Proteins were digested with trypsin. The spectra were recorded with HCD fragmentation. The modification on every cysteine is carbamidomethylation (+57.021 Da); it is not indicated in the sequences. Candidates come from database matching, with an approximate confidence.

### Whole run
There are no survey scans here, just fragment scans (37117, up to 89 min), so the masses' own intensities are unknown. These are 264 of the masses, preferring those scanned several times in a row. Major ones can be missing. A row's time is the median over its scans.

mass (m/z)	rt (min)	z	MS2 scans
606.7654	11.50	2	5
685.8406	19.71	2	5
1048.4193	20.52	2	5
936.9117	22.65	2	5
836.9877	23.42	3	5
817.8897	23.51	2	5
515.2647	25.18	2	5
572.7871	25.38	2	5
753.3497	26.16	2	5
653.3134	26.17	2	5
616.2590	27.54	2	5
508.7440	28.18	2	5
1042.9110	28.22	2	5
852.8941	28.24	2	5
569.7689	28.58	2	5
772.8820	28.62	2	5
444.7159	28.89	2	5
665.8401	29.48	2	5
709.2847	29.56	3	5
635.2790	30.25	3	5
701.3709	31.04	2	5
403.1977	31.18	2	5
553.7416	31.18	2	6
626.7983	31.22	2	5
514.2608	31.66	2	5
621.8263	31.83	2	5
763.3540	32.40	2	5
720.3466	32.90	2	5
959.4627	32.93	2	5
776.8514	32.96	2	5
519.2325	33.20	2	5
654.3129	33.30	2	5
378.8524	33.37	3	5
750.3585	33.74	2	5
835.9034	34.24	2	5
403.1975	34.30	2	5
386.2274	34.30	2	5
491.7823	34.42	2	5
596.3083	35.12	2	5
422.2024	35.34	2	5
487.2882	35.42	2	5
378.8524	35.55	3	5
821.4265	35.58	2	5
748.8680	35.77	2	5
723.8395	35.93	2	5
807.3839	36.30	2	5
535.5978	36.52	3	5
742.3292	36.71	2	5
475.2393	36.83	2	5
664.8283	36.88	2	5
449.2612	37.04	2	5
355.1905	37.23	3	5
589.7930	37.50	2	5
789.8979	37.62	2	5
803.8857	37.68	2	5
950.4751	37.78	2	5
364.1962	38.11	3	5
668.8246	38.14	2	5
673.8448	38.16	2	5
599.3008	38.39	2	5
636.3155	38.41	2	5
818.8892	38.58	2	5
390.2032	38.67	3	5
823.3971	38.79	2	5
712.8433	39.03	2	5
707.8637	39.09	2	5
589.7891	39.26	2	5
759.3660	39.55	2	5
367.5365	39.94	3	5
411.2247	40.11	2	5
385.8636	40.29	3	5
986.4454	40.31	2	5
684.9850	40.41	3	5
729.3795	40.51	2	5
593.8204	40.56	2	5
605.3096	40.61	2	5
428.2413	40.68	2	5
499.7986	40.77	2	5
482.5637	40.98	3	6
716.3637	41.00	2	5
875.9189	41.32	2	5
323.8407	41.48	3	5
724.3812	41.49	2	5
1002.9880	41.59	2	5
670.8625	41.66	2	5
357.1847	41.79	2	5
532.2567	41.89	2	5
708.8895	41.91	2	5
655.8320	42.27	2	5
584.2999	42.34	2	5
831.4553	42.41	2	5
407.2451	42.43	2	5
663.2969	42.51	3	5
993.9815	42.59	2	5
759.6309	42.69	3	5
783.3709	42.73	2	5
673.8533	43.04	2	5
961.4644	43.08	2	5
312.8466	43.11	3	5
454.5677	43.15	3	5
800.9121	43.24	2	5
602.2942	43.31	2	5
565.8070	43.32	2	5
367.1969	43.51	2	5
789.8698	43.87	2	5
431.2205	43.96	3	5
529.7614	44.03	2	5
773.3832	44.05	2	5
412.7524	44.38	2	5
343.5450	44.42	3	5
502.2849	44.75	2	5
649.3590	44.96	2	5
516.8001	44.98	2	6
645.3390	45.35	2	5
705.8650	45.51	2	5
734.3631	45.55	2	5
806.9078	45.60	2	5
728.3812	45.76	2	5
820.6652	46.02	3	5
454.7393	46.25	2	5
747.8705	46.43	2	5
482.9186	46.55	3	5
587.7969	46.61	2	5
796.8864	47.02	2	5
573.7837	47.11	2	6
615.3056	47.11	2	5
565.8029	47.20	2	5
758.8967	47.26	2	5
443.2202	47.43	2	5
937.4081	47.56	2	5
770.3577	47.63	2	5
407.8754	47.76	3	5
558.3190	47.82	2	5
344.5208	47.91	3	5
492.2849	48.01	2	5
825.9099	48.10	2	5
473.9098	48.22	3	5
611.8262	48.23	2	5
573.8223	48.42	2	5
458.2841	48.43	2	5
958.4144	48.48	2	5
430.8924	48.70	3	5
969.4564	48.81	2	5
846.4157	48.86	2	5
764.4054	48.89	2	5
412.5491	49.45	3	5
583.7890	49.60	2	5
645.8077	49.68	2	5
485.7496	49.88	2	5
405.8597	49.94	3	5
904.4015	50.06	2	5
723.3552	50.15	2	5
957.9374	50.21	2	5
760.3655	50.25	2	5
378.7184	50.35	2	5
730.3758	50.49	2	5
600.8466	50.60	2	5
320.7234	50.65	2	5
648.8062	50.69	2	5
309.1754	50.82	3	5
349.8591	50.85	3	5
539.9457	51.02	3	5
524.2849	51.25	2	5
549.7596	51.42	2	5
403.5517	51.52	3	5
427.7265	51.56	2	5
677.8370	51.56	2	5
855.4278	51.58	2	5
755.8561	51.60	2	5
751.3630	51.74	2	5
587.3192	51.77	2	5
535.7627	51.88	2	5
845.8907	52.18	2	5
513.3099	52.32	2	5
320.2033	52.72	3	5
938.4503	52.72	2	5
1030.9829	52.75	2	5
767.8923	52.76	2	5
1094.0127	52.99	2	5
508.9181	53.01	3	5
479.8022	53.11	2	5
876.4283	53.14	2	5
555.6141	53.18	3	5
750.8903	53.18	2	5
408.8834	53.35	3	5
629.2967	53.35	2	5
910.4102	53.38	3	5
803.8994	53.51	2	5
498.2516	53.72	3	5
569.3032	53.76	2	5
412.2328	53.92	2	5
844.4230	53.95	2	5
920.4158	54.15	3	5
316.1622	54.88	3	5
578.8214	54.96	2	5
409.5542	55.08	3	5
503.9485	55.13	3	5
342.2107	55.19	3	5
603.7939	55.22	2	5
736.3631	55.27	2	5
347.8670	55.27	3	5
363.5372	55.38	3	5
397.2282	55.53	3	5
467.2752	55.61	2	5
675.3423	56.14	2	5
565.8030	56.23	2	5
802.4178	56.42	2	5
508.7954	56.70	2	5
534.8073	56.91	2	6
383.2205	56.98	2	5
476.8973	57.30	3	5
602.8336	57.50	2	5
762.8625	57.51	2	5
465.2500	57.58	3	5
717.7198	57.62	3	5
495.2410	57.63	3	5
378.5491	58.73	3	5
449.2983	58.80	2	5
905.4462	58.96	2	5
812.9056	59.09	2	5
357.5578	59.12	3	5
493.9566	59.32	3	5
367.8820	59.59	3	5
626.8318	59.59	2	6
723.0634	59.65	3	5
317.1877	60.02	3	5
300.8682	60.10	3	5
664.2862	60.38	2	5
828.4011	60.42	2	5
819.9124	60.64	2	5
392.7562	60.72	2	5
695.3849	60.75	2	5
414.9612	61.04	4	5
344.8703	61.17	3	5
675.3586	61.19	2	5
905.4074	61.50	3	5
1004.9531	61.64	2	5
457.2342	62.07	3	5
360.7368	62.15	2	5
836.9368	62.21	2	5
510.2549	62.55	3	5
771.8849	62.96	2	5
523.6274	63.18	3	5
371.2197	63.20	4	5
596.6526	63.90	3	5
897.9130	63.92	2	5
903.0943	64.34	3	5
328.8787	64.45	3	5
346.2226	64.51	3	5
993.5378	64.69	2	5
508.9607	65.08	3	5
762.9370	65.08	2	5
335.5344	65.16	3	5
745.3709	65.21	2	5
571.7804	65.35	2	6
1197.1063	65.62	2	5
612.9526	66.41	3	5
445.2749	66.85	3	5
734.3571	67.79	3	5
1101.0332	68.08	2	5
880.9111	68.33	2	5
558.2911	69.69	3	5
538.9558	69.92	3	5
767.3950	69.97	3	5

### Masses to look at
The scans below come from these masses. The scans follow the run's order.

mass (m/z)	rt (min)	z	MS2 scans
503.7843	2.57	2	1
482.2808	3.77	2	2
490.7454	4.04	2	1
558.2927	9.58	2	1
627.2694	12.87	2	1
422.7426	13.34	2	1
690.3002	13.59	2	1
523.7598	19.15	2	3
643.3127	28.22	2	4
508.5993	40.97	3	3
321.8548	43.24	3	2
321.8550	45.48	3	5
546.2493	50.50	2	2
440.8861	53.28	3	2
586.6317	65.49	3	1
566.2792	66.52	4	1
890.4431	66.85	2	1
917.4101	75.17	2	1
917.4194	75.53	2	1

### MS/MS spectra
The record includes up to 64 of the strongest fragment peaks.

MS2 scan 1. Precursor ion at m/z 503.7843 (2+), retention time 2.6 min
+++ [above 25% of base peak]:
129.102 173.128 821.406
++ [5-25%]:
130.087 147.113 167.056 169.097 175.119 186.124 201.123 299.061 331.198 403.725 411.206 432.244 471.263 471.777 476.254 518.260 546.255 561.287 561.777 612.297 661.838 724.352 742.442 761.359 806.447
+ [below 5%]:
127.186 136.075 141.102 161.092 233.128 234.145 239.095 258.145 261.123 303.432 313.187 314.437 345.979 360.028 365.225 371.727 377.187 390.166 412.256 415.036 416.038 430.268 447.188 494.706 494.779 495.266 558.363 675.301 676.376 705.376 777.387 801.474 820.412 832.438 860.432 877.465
Proposed sequence: TVTM[Oxidation]KVPSK
Probability: 99%
Annotation:
m/z 129.102: y1-18
m/z 130.087: y1-17
m/z 147.113: y1
m/z 173.128: a2
m/z 201.123: b2
m/z 234.145: y2
m/z 313.187: y3-18
m/z 331.198: y3
m/z 371.727: y7-64^2
m/z 377.187: internal TM[Oxidation]K
m/z 403.725: y7^2
m/z 412.256: y4-18
m/z 430.268: y4
m/z 476.254: internal VTM[Oxidation]K
m/z 494.779: precursor-18^2
m/z 495.266: precursor-17^2
m/z 558.363: y5
m/z 676.376: b6
m/z 742.442: y7-64
m/z 806.447: y7

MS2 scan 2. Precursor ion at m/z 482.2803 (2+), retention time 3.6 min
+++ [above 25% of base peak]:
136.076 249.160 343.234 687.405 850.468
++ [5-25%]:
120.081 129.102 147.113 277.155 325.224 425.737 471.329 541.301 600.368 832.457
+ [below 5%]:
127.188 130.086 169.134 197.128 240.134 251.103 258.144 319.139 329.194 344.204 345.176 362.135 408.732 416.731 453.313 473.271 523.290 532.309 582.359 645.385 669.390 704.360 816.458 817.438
Proposed sequence: IYSEKPVK
Probability: 99%
Annotation:
m/z 129.102: y1-18
m/z 130.086: y1-17
m/z 136.076: imm Y
m/z 147.113: y1
m/z 169.134: internal PV-28
m/z 197.128: internal PV
m/z 240.134: internal EK-18
m/z 249.160: a2
m/z 251.103: internal YS
m/z 258.144: internal EK
m/z 277.155: b2
m/z 325.224: y3-18
m/z 343.234: y3
m/z 344.204: y6^2
m/z 345.176: internal SEK
m/z 416.731: y7-18^2
m/z 425.737: y7^2
m/z 471.329: y4
m/z 473.271: precursor-18^2
m/z 582.359: y5-18
m/z 600.368: y5
m/z 669.390: y6-18
m/z 687.405: y6
m/z 817.438: b7
m/z 832.457: y7-18
m/z 850.468: y7

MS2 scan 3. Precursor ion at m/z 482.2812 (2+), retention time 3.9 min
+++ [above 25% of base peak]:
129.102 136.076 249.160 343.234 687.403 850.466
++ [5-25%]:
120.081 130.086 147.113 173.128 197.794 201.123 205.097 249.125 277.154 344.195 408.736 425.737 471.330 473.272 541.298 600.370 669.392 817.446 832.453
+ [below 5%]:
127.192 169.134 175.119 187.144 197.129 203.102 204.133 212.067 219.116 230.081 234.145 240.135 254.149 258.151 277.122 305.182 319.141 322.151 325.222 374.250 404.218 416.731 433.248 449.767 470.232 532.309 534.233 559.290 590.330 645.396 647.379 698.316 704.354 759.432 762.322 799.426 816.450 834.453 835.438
Same precursor as scan 2 and at about the same time. Recurring here: that scan's b7, y1, y3, y4, y5, y6, y7 and y7^2.
Proposed sequence: IYSEKPVK
Probability: 99%
Annotation:
m/z 129.102: y1-18
m/z 130.086: y1-17
m/z 136.076: imm Y
m/z 147.113: y1
m/z 169.134: internal PV-28
m/z 197.129: internal PV
m/z 249.160: a2
m/z 277.154: b2
m/z 325.222: y3-18
m/z 343.234: y3
m/z 416.731: y7-18^2
m/z 425.737: y7^2
m/z 471.330: y4
m/z 473.272: precursor-18^2
m/z 600.370: y5
m/z 669.392: y6-18
m/z 687.403: y6
m/z 817.446: b7
m/z 832.453: y7-18
m/z 850.466: y7

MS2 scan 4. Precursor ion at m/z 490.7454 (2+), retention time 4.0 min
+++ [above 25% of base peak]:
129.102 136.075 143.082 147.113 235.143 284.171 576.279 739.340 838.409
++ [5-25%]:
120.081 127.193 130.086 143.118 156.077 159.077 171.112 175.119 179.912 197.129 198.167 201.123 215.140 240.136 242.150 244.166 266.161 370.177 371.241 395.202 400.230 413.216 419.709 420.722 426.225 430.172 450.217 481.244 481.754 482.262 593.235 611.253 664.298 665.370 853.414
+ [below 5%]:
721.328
Proposed sequence: AAVYYEHK
Probability: 99%
Annotation:
m/z 129.102: y1-18
m/z 130.086: y1-17
m/z 136.075: imm Y
m/z 143.082: b2
m/z 143.118: internal AV-28
m/z 147.113: y1
m/z 171.112: internal AV
m/z 242.150: b3
m/z 266.161: y2-18
m/z 284.171: y2
m/z 370.177: y5^2
m/z 395.202: y3-18
m/z 413.216: y3
m/z 419.709: y6^2
m/z 430.172: internal YEH
m/z 576.279: y4
m/z 593.235: internal YYEH
m/z 721.328: y5-18
m/z 739.340: y5
m/z 838.409: y6

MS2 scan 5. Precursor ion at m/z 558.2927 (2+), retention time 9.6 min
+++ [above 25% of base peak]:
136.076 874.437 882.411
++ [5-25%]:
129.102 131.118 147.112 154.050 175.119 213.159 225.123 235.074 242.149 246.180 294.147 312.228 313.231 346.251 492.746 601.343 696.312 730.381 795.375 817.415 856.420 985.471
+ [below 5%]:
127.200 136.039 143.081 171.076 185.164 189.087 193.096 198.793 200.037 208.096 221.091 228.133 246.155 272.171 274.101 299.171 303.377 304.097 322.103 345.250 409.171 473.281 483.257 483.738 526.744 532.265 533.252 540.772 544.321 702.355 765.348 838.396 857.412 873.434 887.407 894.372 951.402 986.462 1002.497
Proposed sequence: LQGSEGANIAR
Probability: 99%
Annotation:
m/z 175.119: y1
m/z 225.123: b2-17
m/z 228.133: internal NI
m/z 242.149: b2
m/z 246.155: y2
m/z 274.101: internal GSE
m/z 299.171: b3
m/z 473.281: y4
m/z 492.746: y10-18^2
m/z 544.321: y5
m/z 601.343: y6
m/z 730.381: y7
m/z 817.415: y8
m/z 856.420: y9-18
m/z 857.412: y9-17
m/z 874.437: y9
m/z 985.471: y10-17
m/z 1002.497: y10

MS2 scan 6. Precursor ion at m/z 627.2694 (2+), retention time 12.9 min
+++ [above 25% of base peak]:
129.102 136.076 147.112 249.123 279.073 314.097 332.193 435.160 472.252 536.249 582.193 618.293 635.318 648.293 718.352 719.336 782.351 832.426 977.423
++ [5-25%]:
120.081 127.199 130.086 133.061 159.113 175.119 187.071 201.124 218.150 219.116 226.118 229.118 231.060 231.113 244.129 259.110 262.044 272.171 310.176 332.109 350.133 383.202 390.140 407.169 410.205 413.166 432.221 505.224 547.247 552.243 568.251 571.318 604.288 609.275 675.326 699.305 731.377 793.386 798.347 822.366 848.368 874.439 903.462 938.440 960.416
Proposed sequence: EFEEATDGAER
Probability: 99%
Annotation:
m/z 120.081: imm F
m/z 175.119: y1
m/z 249.123: a2
m/z 259.110: b2-18
m/z 432.221: y4
m/z 547.247: y5
m/z 648.293: y6
m/z 719.336: y7
m/z 848.368: y8
m/z 977.423: y9

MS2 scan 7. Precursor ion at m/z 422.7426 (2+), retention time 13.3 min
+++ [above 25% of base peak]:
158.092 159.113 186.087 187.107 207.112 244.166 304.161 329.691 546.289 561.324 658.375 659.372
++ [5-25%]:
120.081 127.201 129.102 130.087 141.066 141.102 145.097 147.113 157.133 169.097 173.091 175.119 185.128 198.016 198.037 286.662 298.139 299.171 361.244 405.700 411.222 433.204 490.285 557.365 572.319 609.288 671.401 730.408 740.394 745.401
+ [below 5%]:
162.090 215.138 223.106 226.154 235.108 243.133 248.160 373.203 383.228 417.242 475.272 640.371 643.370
Proposed sequence: VSPAELTK
Probability: 99%
Annotation:
m/z 129.102: y1-18
m/z 130.087: y1-17
m/z 147.113: y1
m/z 159.113: a2
m/z 169.097: b2-18
m/z 187.107: b2
m/z 248.160: y2
m/z 298.139: internal PAE
m/z 329.691: y6^2
m/z 361.244: y3
m/z 373.203: y7^2
m/z 411.222: internal PAEL
m/z 490.285: y4
m/z 561.324: y5
m/z 640.371: y6-18
m/z 658.375: y6
m/z 745.401: y7

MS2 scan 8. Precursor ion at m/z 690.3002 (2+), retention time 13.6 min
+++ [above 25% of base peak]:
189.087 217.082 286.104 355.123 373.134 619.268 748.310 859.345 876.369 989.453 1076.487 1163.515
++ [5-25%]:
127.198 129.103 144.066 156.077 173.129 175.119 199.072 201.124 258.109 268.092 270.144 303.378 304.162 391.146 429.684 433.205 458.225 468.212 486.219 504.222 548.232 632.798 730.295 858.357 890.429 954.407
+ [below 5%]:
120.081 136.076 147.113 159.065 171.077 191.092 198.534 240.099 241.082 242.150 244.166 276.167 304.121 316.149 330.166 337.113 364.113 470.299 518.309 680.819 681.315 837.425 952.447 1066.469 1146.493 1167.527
Proposed sequence: DTSSLQEADEER
Probability: 99%
Annotation:
m/z 173.129: internal SL-28
m/z 175.119: y1
m/z 189.087: a2
m/z 199.072: b2-18
m/z 201.124: internal SL
m/z 217.082: b2
m/z 240.099: internal QE-18
m/z 242.150: internal LQ
m/z 258.109: internal QE
m/z 286.104: b3-18
m/z 304.162: y2
m/z 373.134: b4-18
m/z 391.146: b4
m/z 429.684: y7-18^2
m/z 433.205: y3
m/z 458.225: internal SLQE
m/z 486.219: b5-18
m/z 548.232: y4
m/z 619.268: y5
m/z 730.295: y6-18
m/z 748.310: y6
m/z 858.357: y7-18
m/z 859.345: y7-17
m/z 876.369: y7
m/z 989.453: y8
m/z 1076.487: y9
m/z 1146.493: y10-17
m/z 1163.515: y10

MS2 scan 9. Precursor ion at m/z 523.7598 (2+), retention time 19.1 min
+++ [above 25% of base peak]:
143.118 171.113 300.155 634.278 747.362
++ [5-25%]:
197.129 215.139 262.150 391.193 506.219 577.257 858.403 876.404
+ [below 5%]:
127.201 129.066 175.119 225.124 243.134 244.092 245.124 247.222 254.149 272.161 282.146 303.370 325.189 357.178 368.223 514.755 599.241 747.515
Proposed sequence: GLELGADESR
Probability: 99%
Annotation:
m/z 129.066: internal GA
m/z 143.118: a2
m/z 171.113: b2
m/z 175.119: y1
m/z 215.139: internal LE-28
m/z 225.124: internal LE-18
m/z 243.134: internal LE
m/z 244.092: internal GAD
m/z 245.124: y2-17
m/z 262.150: y2
m/z 272.161: a3
m/z 282.146: b3-18
m/z 300.155: b3
m/z 357.178: internal LGAD
m/z 391.193: y3
m/z 506.219: y4
m/z 514.755: precursor-18^2
m/z 577.257: y5
m/z 634.278: y6
m/z 747.362: y7
m/z 876.404: y8

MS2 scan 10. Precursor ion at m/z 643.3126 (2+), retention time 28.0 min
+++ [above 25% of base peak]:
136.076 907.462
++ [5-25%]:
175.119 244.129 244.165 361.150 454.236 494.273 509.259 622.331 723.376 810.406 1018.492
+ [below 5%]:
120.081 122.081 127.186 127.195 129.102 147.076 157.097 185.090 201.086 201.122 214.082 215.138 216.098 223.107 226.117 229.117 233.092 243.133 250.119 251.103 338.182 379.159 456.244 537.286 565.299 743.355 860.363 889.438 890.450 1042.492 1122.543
Proposed sequence: YSQPSTGAGVYR
Probability: 99%
Annotation:
m/z 129.102: internal GV-28
m/z 136.076: imm Y
m/z 157.097: internal GV
m/z 175.119: y1
m/z 185.090: internal PS
m/z 216.098: internal SQ
m/z 223.107: a2
m/z 226.117: internal QP
m/z 233.092: b2-18
m/z 251.103: b2
m/z 338.182: y2
m/z 361.150: b3-18
m/z 379.159: b3
m/z 454.236: y9^2
m/z 494.273: y4
m/z 509.259: y10-18^2
m/z 565.299: y5
m/z 622.331: y6
m/z 723.376: y7
m/z 810.406: y8
m/z 889.438: y9-18
m/z 890.450: y9-17
m/z 907.462: y9
m/z 1018.492: y10-17
m/z 1122.543: y11

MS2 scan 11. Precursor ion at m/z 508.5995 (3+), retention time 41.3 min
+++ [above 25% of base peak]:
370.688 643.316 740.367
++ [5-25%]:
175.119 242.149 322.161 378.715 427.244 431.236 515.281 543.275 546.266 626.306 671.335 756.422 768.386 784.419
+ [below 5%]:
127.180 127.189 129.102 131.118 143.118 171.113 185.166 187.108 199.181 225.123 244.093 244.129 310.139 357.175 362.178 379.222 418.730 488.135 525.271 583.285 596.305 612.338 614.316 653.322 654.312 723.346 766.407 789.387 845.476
Proposed sequence: unassigned

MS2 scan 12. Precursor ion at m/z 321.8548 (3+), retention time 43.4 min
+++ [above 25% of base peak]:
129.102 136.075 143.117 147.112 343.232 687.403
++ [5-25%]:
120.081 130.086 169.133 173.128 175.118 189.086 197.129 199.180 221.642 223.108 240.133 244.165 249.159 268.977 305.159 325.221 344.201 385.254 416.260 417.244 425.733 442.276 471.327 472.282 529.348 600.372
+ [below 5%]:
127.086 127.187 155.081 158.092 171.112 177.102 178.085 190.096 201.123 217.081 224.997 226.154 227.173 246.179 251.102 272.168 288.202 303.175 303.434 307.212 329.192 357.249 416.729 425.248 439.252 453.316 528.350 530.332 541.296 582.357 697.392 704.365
Same neutral mass as scan 2, at another charge, but 40 min later. Shared peaks include that scan's y1, y3, y4, y5, y6, y6^2 and y7^2.
Proposed sequence: IYSEKPVK
Probability: 99%
Annotation:
m/z 129.102: y1-18
m/z 130.086: y1-17
m/z 136.075: imm Y
m/z 147.112: y1
m/z 169.133: internal PV-28
m/z 189.086: internal SE-28
m/z 197.129: internal PV
m/z 217.081: internal SE
m/z 223.108: internal YS-28
m/z 226.154: internal KP
m/z 246.179: y2
m/z 249.159: a2
m/z 251.102: internal YS
m/z 325.221: y3-18
m/z 343.232: y3
m/z 344.201: y6^2
m/z 416.729: y7-18^2
m/z 425.733: y7^2
m/z 453.316: y4-18
m/z 471.327: y4
m/z 582.357: y5-18
m/z 600.372: y5
m/z 687.403: y6

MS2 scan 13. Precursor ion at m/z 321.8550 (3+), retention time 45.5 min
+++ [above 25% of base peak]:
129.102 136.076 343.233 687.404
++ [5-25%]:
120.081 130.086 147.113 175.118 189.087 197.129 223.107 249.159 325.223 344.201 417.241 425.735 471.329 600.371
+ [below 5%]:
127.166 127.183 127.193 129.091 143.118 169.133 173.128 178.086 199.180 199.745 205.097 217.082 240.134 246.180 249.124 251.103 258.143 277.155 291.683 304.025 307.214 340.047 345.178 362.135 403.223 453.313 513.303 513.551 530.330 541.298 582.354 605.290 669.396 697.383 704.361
The same precursor as scan 12, but 2 min later. Recurring here: that scan's y1, y2, y3, y4, y5, y6, y6^2 and y7^2.
Proposed sequence: IYSEKPVK
Probability: 99%
Annotation:
m/z 129.102: y1-18
m/z 130.086: y1-17
m/z 136.076: imm Y
m/z 147.113: y1
m/z 169.133: internal PV-28
m/z 189.087: internal SE-28
m/z 197.129: internal PV
m/z 217.082: internal SE
m/z 223.107: internal YS-28
m/z 240.134: internal EK-18
m/z 246.180: y2
m/z 249.159: a2
m/z 251.103: internal YS
m/z 258.143: internal EK
m/z 277.155: b2
m/z 291.683: y5-18^2
m/z 325.223: y3-18
m/z 343.233: y3
m/z 344.201: y6^2
m/z 345.178: internal SEK
m/z 425.735: y7^2
m/z 471.329: y4
m/z 600.371: y5
m/z 669.396: y6-18
m/z 687.404: y6

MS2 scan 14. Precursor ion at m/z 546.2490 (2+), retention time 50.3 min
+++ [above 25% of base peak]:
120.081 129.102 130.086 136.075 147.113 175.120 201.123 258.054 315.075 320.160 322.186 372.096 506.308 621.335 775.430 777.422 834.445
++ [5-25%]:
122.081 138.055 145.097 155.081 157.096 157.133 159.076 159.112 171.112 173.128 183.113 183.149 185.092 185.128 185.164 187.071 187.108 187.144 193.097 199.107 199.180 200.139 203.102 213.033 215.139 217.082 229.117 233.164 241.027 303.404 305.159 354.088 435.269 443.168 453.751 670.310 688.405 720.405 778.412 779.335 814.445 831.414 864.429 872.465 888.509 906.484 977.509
Proposed sequence: CN[Ammonia-loss]GGVDAIFR
Probability: 90%
Annotation:
m/z 120.081: imm F
m/z 129.102: internal GV-28
m/z 157.096: internal GV
m/z 157.133: internal AI-28
m/z 159.076: internal DA-28
m/z 175.120: y1
m/z 185.128: internal AI
m/z 187.071: internal DA
m/z 241.027: b2-17
m/z 258.054: b2
m/z 305.159: y2-17
m/z 315.075: b3
m/z 322.186: y2
m/z 354.088: b4-18
m/z 372.096: b4
m/z 435.269: y3
m/z 506.308: y4
m/z 621.335: y5
m/z 720.405: y6
m/z 777.422: y7
m/z 834.445: y8

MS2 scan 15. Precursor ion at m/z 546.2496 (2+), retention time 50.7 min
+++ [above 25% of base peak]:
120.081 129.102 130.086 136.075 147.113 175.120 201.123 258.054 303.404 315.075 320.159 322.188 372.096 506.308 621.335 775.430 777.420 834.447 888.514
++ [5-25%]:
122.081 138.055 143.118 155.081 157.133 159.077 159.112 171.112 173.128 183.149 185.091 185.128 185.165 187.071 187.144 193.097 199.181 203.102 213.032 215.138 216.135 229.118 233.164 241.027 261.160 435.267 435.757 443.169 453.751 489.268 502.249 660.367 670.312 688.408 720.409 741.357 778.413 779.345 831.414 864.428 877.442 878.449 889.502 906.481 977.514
Same precursor as scan 14 and at about the same time. The peaks in common include scan 14's y1, y2, y3, y4, y5, y6, y7 and y8.
Proposed sequence: CN[Ammonia-loss]GGVDAIFR
Probability: 90%
Annotation:
m/z 120.081: imm F
m/z 175.120: y1
m/z 241.027: b2-17
m/z 258.054: b2
m/z 315.075: b3
m/z 322.188: y2
m/z 372.096: b4
m/z 435.267: y3
m/z 506.308: y4
m/z 621.335: y5
m/z 720.409: y6
m/z 777.420: y7
m/z 834.447: y8

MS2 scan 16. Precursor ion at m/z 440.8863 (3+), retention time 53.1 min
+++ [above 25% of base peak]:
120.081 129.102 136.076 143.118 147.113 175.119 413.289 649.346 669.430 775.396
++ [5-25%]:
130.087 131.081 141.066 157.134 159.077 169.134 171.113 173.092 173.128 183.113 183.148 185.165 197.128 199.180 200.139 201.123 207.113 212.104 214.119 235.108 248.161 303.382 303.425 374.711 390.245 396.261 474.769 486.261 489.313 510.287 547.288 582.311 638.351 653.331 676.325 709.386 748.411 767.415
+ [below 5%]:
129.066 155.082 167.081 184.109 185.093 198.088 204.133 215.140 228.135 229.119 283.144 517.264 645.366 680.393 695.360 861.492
Proposed sequence: FSDPVVEDEKR
Probability: 99%
Annotation:
m/z 120.081: imm F
m/z 175.119: y1
m/z 207.113: a2
m/z 235.108: b2
m/z 486.261: y8^2
m/z 547.288: y4
m/z 676.325: y5
m/z 775.396: y6

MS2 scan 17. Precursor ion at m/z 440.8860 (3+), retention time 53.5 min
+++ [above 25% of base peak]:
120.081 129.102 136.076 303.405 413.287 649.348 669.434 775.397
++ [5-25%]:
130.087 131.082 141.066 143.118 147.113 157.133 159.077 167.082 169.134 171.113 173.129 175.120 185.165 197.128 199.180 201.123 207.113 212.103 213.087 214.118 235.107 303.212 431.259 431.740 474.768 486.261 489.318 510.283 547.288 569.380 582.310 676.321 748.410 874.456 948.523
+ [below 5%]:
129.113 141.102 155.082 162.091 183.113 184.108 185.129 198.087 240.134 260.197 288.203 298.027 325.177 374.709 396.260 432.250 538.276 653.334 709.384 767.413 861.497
Same precursor as scan 16 and at about the same time. Recurring here: scan 16's b2, y1, y4, y5, y6 and y8^2.
Proposed sequence: FSDPVVEDEKR
Probability: 99%
Annotation:
m/z 120.081: imm F
m/z 129.113: imm R
m/z 175.120: y1
m/z 207.113: a2
m/z 235.107: b2
m/z 303.212: y2
m/z 432.250: y3
m/z 486.261: y8^2
m/z 547.288: y4
m/z 676.321: y5
m/z 775.397: y6
m/z 874.456: y7

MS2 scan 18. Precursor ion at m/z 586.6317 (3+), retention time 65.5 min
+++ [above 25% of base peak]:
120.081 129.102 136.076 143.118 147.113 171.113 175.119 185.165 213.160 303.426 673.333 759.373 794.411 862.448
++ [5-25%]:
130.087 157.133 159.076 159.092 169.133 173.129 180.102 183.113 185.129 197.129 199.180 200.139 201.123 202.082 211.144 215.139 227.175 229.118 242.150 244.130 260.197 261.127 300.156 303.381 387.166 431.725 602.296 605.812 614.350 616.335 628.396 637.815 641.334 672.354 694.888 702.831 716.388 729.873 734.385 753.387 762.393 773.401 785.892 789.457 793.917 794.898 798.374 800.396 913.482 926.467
Proposed sequence: AVELAANYKDM[Oxidation]TFIR
Probability: 90%
Annotation:
m/z 120.081: imm F
m/z 136.076: imm Y
m/z 143.118: a2
m/z 171.113: b2
m/z 175.119: y1
m/z 300.156: b3
m/z 602.296: y9^2
m/z 605.812: y10-64^2
m/z 637.815: y10^2
m/z 641.334: y11-64^2
m/z 673.333: y11^2
m/z 729.873: y12^2
m/z 734.385: y6-64
m/z 798.374: y6

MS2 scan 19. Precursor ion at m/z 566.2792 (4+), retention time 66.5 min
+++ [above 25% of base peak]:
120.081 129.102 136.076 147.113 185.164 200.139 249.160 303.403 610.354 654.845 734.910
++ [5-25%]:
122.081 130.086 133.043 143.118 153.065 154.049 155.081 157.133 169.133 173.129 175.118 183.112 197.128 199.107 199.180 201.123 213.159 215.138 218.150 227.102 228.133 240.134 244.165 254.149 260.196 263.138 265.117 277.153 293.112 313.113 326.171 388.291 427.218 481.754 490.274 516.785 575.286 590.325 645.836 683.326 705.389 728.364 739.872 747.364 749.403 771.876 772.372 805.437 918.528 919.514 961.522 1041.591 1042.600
Proposed sequence: LYEGSGLSMEFSNSEKDLKK
Probability: 90%
Annotation:
m/z 120.081: imm F
m/z 129.102: y1-18
m/z 130.086: y1-17
m/z 136.076: imm Y
m/z 147.113: y1
m/z 249.160: a2
m/z 277.153: b2
m/z 388.291: y3
m/z 728.364: y12^2
m/z 771.876: y13^2
m/z 772.372: y13^2 13C
m/z 961.522: y8

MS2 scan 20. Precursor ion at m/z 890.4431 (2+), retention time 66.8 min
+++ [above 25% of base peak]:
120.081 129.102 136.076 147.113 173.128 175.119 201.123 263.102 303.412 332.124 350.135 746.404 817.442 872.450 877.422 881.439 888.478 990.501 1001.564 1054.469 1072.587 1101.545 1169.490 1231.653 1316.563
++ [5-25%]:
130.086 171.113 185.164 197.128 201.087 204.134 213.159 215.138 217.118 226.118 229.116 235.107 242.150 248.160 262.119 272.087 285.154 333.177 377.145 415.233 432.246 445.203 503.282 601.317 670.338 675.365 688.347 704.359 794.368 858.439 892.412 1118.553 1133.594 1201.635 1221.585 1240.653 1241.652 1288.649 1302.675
Proposed sequence: FNDTTEALAAATAAVEGK
Probability: 99%
Annotation:
m/z 120.081: imm F
m/z 129.102: y1-18
m/z 130.086: y1-17
m/z 147.113: y1
m/z 204.134: y2
m/z 242.150: internal AAV
m/z 262.119: b2
m/z 333.177: y3
m/z 377.145: b3
m/z 432.246: y4
m/z 503.282: y5
m/z 601.317: y13^2
m/z 675.365: y7
m/z 746.404: y8
m/z 817.442: y9
m/z 881.439: precursor-18^2
m/z 888.478: y10
m/z 892.412: b8
m/z 1001.564: y11
m/z 1072.587: y12
m/z 1201.635: y13
m/z 1302.675: y14

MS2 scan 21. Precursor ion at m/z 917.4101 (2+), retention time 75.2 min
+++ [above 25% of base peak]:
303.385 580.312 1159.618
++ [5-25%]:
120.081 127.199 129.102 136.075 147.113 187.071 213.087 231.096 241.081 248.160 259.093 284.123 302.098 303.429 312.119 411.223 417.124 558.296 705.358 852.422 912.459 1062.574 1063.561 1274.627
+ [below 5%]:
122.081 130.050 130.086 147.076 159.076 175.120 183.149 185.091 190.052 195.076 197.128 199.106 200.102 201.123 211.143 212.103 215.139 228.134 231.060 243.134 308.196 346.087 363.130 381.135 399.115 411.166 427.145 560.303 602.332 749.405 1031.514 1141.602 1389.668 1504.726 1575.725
Proposed sequence: EEADDDPPLFFFYTK
Probability: 99%
Annotation:
m/z 120.081: imm F
m/z 129.102: y1-18
m/z 130.086: y1-17
m/z 136.075: imm Y
m/z 147.113: y1
m/z 159.076: internal AD-28
m/z 183.149: internal PL-28
m/z 185.091: internal DP-28
m/z 187.071: internal AD
m/z 211.143: internal PL
m/z 213.087: internal DP
m/z 231.060: internal DD
m/z 231.096: a2
m/z 241.081: b2-18
m/z 248.160: y2
m/z 259.093: b2
m/z 302.098: internal ADD
m/z 308.196: internal PPL
m/z 312.119: b3-18
m/z 346.087: internal DDD
m/z 411.223: y3
m/z 417.124: internal ADDD
m/z 427.145: b4-18
m/z 558.296: y4
m/z 580.312: y9^2
m/z 602.332: internal PPLFF
m/z 705.358: y5
m/z 749.405: internal PPLFFF
m/z 852.422: y6
m/z 1062.574: y8
m/z 1141.602: y9-18
m/z 1159.618: y9
m/z 1274.627: y10
m/z 1389.668: y11
m/z 1504.726: y12
m/z 1575.725: y13

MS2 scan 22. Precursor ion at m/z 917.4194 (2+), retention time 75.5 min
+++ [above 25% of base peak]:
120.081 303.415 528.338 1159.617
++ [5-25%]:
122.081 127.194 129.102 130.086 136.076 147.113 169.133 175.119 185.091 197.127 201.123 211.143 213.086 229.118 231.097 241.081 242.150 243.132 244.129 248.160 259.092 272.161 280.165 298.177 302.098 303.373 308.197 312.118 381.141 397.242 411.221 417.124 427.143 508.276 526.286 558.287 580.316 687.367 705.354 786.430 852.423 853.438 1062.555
The same precursor as scan 21 and at about the same time. Recurring here: scan 21's y2, y3, y4, y5, y6, y8, y9 and y9^2.
Proposed sequence: EEADDDPPLFFFYTK
Probability: 99%
Annotation:
m/z 120.081: imm F
m/z 129.102: y1-18
m/z 130.086: y1-17
m/z 136.076: imm Y
m/z 147.113: y1
m/z 185.091: internal DP-28
m/z 211.143: internal PL
m/z 213.086: internal DP
m/z 231.097: a2
m/z 241.081: b2-18
m/z 248.160: y2
m/z 259.092: b2
m/z 302.098: internal ADD
m/z 308.197: internal PPL
m/z 312.118: b3-18
m/z 411.221: y3
m/z 417.124: internal ADDD
m/z 427.143: b4-18
m/z 558.287: y4
m/z 580.316: y9^2
m/z 705.354: y5
m/z 852.423: y6
m/z 1062.555: y8
m/z 1159.617: y9

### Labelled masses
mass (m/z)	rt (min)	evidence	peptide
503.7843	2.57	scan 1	TVTM[Oxidation]KVPSK
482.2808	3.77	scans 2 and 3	IYSEKPVK
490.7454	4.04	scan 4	AAVYYEHK
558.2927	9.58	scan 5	LQGSEGANIAR
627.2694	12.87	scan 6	EFEEATDGAER
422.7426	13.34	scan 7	VSPAELTK
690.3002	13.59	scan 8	DTSSLQEADEER
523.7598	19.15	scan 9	GLELGADESR
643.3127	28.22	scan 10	YSQPSTGAGVYR
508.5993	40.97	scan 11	no label
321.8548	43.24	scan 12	IYSEKPVK
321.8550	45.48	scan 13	IYSEKPVK
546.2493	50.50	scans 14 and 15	CN[Ammonia-loss]GGVDAIFR
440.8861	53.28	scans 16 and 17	FSDPVVEDEKR
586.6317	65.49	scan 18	AVELAANYKDM[Oxidation]TFIR
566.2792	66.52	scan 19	LYEGSGLSMEFSNSEKDLKK
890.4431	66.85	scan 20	FNDTTEALAAATAAVEGK
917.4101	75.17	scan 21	EEADDDPPLFFFYTK
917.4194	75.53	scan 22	EEADDDPPLFFFYTK